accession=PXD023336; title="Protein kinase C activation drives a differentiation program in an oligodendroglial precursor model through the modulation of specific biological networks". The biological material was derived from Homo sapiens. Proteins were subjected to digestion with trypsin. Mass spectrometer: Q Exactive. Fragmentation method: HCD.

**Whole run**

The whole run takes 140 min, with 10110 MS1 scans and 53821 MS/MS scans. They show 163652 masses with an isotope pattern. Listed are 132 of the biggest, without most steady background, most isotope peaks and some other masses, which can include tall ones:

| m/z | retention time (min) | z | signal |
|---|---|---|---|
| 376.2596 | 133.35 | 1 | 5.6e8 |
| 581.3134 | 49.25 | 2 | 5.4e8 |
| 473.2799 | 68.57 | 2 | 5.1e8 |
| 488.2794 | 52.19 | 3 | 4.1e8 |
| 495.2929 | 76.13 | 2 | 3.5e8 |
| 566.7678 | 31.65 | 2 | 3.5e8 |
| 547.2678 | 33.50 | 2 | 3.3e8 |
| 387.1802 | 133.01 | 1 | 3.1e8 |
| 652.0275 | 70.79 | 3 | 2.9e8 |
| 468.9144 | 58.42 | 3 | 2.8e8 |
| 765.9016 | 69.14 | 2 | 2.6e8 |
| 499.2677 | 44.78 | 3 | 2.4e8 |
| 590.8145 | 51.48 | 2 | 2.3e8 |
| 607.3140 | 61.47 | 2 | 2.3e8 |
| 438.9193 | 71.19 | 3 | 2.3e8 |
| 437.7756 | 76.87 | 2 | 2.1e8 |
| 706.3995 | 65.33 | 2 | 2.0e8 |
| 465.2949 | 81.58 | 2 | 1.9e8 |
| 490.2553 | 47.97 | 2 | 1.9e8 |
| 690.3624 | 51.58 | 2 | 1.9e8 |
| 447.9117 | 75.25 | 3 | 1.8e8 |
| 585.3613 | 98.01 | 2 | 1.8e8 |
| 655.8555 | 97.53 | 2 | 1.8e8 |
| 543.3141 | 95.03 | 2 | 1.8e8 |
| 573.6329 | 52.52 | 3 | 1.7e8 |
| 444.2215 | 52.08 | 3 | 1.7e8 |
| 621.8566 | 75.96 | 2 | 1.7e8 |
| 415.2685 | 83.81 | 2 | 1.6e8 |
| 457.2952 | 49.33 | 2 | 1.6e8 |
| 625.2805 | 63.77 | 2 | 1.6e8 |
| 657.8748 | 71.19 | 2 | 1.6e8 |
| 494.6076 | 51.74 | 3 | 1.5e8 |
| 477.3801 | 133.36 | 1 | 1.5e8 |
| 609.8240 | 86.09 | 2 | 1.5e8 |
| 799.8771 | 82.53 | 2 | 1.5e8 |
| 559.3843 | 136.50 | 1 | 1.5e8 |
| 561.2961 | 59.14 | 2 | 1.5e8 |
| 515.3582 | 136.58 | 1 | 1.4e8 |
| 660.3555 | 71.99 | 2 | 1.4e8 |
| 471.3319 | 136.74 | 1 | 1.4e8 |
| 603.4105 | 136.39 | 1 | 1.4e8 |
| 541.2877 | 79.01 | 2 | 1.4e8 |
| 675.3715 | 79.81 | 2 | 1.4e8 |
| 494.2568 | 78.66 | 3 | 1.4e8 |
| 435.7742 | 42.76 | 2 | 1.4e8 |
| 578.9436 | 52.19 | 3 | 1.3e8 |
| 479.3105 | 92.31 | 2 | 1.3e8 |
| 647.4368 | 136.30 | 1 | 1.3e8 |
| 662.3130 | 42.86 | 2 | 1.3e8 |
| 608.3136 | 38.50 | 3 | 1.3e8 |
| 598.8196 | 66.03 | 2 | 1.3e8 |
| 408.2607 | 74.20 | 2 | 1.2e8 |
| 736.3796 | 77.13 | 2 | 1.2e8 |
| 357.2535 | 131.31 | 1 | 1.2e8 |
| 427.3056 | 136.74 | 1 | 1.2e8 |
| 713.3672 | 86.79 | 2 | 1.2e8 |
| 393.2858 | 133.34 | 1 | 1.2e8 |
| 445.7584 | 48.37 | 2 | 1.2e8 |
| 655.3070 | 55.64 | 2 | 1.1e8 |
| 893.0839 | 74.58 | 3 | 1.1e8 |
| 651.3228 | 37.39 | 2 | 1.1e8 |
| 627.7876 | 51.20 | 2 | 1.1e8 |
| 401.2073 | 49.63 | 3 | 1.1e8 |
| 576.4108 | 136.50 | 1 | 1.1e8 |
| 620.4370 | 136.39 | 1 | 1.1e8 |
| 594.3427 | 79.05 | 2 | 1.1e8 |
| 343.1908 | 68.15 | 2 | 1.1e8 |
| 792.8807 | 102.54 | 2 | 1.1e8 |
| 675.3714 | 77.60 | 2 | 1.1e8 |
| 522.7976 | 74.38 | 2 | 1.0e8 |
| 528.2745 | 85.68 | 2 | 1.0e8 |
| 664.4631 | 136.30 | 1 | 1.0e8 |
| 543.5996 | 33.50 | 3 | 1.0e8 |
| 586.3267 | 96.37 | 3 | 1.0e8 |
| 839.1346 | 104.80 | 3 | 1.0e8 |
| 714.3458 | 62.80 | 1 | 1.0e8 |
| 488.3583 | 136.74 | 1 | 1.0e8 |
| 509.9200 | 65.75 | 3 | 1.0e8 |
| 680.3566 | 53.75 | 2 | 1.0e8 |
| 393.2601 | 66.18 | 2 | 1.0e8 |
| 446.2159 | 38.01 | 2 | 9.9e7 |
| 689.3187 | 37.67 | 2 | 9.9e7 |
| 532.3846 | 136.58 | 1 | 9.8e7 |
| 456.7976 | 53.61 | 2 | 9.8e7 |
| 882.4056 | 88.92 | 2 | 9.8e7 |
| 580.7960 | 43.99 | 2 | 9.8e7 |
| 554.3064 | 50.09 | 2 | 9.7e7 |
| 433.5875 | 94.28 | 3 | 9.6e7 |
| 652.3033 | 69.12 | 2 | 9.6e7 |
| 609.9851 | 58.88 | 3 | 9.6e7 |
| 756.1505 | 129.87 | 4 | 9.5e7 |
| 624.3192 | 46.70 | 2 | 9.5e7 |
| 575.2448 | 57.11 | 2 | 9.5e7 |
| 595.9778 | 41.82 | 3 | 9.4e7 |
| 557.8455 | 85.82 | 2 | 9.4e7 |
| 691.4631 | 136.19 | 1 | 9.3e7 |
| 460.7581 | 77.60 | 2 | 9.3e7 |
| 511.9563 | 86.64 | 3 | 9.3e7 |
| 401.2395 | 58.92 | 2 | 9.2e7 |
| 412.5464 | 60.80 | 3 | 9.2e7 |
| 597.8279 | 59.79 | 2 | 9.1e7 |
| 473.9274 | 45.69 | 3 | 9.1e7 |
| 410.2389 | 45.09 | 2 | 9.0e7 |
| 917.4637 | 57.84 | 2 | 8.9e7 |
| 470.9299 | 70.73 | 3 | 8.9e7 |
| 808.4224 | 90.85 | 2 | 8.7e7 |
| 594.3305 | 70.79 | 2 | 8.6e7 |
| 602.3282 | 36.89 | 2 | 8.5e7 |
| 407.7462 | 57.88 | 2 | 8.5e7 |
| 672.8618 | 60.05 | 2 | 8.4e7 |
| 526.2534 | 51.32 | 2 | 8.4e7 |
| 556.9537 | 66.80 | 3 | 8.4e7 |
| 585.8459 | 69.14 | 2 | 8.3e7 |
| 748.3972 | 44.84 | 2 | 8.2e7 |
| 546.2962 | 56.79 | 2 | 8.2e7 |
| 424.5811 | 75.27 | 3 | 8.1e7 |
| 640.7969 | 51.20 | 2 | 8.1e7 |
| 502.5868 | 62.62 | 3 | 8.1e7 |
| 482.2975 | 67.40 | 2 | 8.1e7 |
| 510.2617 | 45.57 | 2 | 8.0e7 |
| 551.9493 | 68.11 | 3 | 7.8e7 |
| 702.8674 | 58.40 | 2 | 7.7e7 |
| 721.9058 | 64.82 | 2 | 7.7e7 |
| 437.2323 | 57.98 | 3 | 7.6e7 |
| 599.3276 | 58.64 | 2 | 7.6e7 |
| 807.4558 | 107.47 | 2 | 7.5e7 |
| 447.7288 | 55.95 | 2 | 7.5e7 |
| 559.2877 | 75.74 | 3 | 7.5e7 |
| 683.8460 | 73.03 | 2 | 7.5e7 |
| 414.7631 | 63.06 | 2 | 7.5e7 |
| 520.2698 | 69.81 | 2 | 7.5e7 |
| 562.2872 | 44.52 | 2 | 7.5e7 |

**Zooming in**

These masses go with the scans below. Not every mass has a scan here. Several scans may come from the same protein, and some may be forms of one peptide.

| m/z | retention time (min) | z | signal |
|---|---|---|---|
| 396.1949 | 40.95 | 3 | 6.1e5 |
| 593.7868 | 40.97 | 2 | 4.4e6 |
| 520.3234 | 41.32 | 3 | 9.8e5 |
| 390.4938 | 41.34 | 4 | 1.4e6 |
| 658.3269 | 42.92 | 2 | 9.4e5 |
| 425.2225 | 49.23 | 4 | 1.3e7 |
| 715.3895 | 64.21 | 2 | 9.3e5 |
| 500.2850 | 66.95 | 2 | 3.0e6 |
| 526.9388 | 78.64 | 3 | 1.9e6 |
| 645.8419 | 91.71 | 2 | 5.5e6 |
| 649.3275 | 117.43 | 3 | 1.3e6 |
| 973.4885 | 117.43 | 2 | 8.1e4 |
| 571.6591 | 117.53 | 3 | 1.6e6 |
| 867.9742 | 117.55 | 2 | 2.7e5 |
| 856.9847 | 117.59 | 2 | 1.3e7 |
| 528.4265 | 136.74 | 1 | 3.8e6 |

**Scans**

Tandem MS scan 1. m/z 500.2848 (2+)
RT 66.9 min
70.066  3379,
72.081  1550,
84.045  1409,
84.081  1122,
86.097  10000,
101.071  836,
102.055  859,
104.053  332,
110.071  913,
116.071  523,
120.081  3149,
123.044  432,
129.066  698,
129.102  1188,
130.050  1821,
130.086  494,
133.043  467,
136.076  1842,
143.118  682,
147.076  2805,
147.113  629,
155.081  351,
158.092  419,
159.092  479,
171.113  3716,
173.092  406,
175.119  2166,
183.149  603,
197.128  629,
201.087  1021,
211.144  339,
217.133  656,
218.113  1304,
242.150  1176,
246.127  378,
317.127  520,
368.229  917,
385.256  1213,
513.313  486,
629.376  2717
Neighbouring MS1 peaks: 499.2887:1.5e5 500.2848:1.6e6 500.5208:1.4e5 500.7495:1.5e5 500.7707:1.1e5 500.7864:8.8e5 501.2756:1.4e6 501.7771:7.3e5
Top candidate: LGAEPFPLR - very strong, 99%
Source protein: TRPM8 channel-associated factor 1 (TCAF1, Q9Y4C2)
Interpreted peaks: 70.066 immonium P; 84.045 immonium E-H2O; 86.097 immonium L/I; 101.071 GA-CO internal; 102.055 immonium E; 120.081 immonium F; 129.066 GA internal; 143.118 a(2); 158.092 y(1)-NH3; 171.113 b(2); 173.092 AE-CO internal; 175.119 y(1); 183.149 PL-CO internal; 201.087 AE internal; 211.144 PL internal; 242.150 b(3); 368.229 y(3)-NH3; 385.256 y(3); 629.376 y(5)

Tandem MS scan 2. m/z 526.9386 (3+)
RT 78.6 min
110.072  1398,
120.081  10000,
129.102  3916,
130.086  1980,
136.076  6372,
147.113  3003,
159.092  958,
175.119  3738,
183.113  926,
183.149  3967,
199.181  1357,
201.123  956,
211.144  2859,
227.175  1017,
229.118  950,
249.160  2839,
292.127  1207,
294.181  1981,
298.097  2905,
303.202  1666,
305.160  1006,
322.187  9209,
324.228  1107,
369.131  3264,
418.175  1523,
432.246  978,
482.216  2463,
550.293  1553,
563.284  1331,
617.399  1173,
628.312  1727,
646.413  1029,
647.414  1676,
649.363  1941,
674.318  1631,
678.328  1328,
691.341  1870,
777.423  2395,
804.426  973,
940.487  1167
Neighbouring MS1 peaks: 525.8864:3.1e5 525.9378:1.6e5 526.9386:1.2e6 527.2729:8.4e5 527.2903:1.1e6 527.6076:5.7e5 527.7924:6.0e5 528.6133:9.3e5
Top candidate: C(+57.02)KELFPIQMEGVK - very strong, 99%
Source protein: Mitochondrial import receptor subunit TOM40 homolog (TOMM40, O96008)
Interpreted peaks: 120.081 immonium F; 129.102 y(1)-H2O; 130.086 y(1)-NH3; 147.113 y(1); 303.202 y(3); 418.175 b(3); 432.246 y(4); 563.284 y(5); 674.318 y(6)-NH3; 678.328 b(5); 691.341 y(6); 804.426 y(7)

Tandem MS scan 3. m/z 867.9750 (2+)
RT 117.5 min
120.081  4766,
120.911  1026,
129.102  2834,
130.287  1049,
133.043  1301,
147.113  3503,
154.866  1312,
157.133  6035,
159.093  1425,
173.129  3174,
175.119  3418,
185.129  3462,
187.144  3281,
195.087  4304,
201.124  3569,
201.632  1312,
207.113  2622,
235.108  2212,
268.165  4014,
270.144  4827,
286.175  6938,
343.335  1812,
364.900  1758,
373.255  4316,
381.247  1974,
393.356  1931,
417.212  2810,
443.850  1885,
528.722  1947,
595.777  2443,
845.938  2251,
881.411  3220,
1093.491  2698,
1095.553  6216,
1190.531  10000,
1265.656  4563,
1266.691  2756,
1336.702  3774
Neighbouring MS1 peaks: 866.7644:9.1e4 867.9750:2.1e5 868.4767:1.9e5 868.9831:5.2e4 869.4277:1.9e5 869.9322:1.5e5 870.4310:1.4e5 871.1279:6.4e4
Top candidate: AITIAGIPQSIIEC(+57.02)VK and a sodium ion in place of a proton (+21.982 Da), position not fixed by the fragments - weak, 40%
Source protein: Poly(rC)-binding protein 2 (PCBP2, Q15366), if the peptide is right
Interpreted peaks: 129.102 y(1)-H2O; 133.043 immonium C(cam); 147.113 y(1); 157.133 a(2); 185.129 b(2); 268.165 b(3)-H2O; 286.175 b(3); 381.247 b(4)-H2O; 1095.553 y(9); 1265.656 y(11); 1336.702 y(12)

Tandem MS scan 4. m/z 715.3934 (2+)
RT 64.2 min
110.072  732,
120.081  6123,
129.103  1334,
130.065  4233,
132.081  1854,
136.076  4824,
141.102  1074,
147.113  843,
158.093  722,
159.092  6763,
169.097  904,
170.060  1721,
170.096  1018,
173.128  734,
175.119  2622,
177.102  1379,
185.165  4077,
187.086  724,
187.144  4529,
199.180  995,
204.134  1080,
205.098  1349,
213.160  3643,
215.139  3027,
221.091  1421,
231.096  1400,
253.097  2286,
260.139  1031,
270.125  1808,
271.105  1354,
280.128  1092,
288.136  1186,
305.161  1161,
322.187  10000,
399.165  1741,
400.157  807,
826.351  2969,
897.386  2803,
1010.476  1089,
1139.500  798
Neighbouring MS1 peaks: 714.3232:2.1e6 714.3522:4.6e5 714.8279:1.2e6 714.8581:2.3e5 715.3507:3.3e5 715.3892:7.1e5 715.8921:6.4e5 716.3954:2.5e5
Top candidate: no reliable match

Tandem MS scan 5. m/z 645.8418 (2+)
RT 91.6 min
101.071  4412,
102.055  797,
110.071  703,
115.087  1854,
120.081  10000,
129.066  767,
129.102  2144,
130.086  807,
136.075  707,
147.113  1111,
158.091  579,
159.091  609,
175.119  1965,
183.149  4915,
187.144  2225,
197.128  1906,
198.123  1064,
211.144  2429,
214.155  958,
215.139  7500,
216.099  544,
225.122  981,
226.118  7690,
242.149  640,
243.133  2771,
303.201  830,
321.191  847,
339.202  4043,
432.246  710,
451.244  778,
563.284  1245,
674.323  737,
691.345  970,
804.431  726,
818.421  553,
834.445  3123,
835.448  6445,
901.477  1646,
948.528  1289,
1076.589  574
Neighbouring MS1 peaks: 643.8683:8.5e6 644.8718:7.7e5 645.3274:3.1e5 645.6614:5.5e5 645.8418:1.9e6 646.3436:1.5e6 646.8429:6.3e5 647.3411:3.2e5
Against scan 2, this peptide measures about 288.12 Da lighter. Recurring here: that scan's y(1), y(3), y(4), y(5), y(6) and y(7).
Top candidate: ELFPIQMEGVK - very strong, 99%
Source protein: Mitochondrial import receptor subunit TOM40 homolog (TOMM40, O96008)
Interpreted peaks: 101.071 immonium Q; 102.055 a(1); 120.081 immonium F; 129.102 y(1)-H2O; 130.086 y(1)-NH3; 147.113 y(1); 215.139 a(2); 225.122 b(2)-H2O; 243.133 b(2); 303.201 y(3); 339.202 PIQ internal; 432.246 y(4); 451.244 y(8)++; 563.284 y(5); 674.323 y(6)-NH3; 691.345 y(6); 804.431 y(7); 901.477 y(8)

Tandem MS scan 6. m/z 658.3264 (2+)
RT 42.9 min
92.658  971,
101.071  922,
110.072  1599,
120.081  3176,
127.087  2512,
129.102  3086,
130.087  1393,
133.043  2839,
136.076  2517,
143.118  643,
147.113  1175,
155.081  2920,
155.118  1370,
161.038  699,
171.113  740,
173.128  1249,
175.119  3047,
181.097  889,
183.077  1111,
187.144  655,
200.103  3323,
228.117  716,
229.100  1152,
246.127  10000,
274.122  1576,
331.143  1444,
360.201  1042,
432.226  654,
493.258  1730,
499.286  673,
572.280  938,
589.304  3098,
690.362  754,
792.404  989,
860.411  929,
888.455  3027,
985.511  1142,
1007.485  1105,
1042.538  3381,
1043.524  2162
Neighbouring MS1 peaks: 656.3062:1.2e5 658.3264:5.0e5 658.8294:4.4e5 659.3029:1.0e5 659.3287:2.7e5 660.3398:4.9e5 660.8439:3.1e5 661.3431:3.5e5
Top candidate: C(+57.02)LGPPTTPGPYR - very strong, 99%
Source protein: DNA-3-methyladenine glycosylase (MPG, P29372)
Interpreted peaks: 127.087 GP-CO internal; 133.043 a(1); 136.076 immonium Y; 143.118 LG-CO internal; 155.081 GP internal; 171.113 LG internal; 175.119 y(1); 246.127 a(2); 274.122 b(2); 331.143 b(3); 493.258 y(9)++; 572.280 y(5)-NH3; 589.304 y(5); 690.362 y(6); 888.455 y(8); 985.511 y(9); 1042.538 y(10)

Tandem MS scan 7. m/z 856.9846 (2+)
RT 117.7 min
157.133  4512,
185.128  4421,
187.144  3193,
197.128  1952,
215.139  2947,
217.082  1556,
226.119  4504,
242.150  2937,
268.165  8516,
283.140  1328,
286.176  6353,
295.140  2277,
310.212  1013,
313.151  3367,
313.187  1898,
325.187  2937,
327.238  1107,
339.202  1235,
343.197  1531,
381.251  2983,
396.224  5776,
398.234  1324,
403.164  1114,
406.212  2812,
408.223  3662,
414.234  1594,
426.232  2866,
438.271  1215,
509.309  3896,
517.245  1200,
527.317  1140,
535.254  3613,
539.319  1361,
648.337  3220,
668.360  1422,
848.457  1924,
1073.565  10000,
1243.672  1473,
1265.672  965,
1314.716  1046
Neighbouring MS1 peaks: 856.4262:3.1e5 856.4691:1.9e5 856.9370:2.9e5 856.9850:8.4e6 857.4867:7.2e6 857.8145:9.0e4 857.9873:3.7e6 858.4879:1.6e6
Top candidate: AITIAGIPQSIIEC(+57.02)VK - very strong, 99%
Source protein: Poly(rC)-binding protein 2 (PCBP2, Q15366)
Interpreted peaks: 157.133 a(2); 185.128 b(2); 187.144 IT-CO internal; 197.128 IT-H2O internal; 215.139 IT internal; 226.119 PQ internal; 242.150 IAG internal; 268.165 b(3)-H2O; 286.176 b(3); 295.140 PQS-H2O internal; 313.151 PQS internal; 339.202 IPQ internal; 343.197 TIAG internal; 381.251 b(4)-H2O; 396.224 GIPQ internal; 403.164 IEC(+57.02) internal; 406.212 y(3); 426.232 IPQS internal; 509.309 b(6)-H2O; 517.245 y(4)-H2O; 527.317 b(6); 535.254 y(4); 539.319 PQSII internal; 648.337 y(5); 668.360 PQSIIE internal; 848.457 y(7); 1073.565 y(9); 1243.672 y(11); 1314.716 y(12)

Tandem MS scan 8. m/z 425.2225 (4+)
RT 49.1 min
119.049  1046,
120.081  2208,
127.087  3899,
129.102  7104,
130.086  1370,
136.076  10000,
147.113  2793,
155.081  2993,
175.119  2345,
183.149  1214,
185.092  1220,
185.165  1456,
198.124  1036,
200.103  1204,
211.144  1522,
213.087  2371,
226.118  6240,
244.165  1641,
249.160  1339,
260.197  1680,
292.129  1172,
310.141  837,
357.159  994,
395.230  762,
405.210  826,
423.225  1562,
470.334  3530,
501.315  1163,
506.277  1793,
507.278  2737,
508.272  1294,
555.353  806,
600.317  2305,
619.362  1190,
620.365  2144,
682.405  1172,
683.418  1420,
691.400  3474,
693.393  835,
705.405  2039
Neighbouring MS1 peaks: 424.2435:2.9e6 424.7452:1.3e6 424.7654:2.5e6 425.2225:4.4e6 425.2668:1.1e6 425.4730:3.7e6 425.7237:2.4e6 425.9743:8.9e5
Top candidate: (-17.03)-QTLTESMLEPVPELK - strong, 90%
Source protein: Ubiquitin conjugation factor E4 B (UBE4B, O95155)
Interpreted peaks: 129.102 y(1)-H2O; 130.086 y(1)-NH3; 147.113 y(1); 185.092 a(2); 213.087 b(2); 260.197 y(2); 682.405 y(6)

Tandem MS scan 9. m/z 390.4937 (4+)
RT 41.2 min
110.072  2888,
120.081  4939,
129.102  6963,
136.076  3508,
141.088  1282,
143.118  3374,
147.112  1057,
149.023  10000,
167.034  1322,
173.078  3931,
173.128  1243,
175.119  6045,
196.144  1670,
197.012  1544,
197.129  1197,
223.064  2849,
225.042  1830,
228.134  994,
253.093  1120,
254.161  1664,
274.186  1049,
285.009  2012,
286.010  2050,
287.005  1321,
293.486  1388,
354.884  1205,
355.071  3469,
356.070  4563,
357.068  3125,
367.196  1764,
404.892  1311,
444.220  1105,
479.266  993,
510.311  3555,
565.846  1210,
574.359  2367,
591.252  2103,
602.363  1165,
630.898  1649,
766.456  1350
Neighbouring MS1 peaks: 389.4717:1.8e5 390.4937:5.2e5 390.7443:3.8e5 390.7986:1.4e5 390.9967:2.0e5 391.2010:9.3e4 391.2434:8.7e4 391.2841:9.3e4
Top candidate: AVQLKPRPPQGLVR - strong, 90%
Source protein: Mannosyl-oligosaccharide glucosidase (MOGS, Q13724)
Interpreted peaks: 143.118 a(2); 175.119 y(1); 274.186 y(2); 510.311 y(9)++; 565.846 y(10)-NH3++; 574.359 y(10)++; 630.898 y(11)++; 766.456 y(7)

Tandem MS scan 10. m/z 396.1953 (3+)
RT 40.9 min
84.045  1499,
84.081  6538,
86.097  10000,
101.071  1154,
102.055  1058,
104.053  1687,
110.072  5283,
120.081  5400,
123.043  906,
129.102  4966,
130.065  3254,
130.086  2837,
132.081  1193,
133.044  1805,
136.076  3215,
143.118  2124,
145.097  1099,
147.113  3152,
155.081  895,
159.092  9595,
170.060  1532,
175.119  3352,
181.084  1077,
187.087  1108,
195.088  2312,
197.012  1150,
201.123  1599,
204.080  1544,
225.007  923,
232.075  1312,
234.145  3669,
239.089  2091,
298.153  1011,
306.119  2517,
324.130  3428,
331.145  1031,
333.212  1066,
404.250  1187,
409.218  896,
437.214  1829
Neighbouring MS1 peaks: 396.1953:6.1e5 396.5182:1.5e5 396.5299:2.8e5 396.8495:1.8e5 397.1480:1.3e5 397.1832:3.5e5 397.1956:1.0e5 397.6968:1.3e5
Top candidate: HGELWC(+57.02)AVSK - very strong, 99%
Source protein: Pre-mRNA-processing factor 6 (PRPF6, O94906)
Interpreted peaks: 84.045 immonium E-H2O; 84.081 immonium K-NH3; 86.097 immonium L/I; 102.055 immonium E; 110.072 immonium H; 129.102 y(1)-H2O; 130.086 y(1)-NH3; 133.044 immonium C(cam); 147.113 y(1); 159.092 immonium W; 195.088 b(2); 204.080 C(+57.02)A-CO internal; 232.075 C(+57.02)A internal; 234.145 y(2); 306.119 b(3)-H2O; 324.130 b(3); 331.145 C(+57.02)AV internal; 333.212 y(3); 404.250 y(4); 409.218 a(4); 437.214 b(4)

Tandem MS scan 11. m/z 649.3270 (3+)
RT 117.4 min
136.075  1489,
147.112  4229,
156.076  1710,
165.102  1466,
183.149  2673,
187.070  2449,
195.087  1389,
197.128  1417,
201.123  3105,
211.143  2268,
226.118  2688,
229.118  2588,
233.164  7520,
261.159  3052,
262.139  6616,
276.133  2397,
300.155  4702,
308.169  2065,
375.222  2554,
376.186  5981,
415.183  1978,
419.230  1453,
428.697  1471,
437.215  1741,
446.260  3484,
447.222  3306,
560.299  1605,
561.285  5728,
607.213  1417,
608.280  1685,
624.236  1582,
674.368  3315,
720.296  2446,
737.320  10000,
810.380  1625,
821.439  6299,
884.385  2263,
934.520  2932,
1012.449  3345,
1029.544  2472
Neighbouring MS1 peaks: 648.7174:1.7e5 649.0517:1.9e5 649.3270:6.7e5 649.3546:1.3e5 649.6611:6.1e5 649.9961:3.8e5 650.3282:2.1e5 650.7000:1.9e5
Top candidate: IGHENGEFQIFLDALDK - very strong, 99%
Source protein: Carbonic anhydrase 3 (CA3, P07451)
Interpreted peaks: 147.112 y(1); 187.070 GE internal; 195.087 GH internal; 201.123 LD-CO internal; 229.118 LD internal; 233.164 IF-CO internal; 261.159 IF internal; 262.139 y(2); 276.133 b(5)++; 300.155 LDA internal; 308.169 b(3); 375.222 y(3); 376.186 FLD internal; 415.183 DALD internal; 437.215 b(4); 446.260 y(4); 447.222 FLDA internal; 561.285 y(5); 608.280 b(6); 674.368 y(6); 720.296 b(7)-NH3; 737.320 b(7); 821.439 y(7); 884.385 b(8); 934.520 y(8); 1012.449 b(9)

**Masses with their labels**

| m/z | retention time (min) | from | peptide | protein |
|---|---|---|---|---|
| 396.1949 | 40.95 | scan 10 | HGELWC(+57.02)AVSK | PRPF6 |
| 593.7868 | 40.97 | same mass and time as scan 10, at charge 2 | HGELWC(+57.02)AVSK | PRPF6 |
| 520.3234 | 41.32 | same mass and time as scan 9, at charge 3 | AVQLKPRPPQGLVR | MOGS |
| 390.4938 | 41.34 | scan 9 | AVQLKPRPPQGLVR | MOGS |
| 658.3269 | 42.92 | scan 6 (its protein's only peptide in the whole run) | C(+57.02)LGPPTTPGPYR | MPG (rests on one peptide) |
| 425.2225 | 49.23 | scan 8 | (-17.03)-QTLTESMLEPVPELK | UBE4B |
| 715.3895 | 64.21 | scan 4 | unknown | - |
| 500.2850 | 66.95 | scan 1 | LGAEPFPLR | TCAF1 |
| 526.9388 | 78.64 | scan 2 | C(+57.02)KELFPIQMEGVK | TOMM40 |
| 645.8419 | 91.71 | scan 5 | ELFPIQMEGVK | TOMM40 |
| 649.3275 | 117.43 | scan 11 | IGHENGEFQIFLDALDK | CA3 |
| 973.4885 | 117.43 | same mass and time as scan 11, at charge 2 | IGHENGEFQIFLDALDK | CA3 |
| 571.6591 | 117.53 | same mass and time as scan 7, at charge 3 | AITIAGIPQSIIEC(+57.02)VK | PCBP2 |
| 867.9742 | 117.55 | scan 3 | AITIAGIPQSIIEC(+57.02)VK with a sodium ion in place of a proton (+21.982 Da) (unlocalised) (only a guess) | PCBP2, if the peptide is right |
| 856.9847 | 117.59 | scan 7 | AITIAGIPQSIIEC(+57.02)VK | PCBP2 |
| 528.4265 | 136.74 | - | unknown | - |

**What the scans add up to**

- Scans 2 and 5: 2 peptides of Mitochondrial import receptor subunit TOM40 homolog (TOMM40, O96008). These scans cover residues 90-102 of its 361 residues.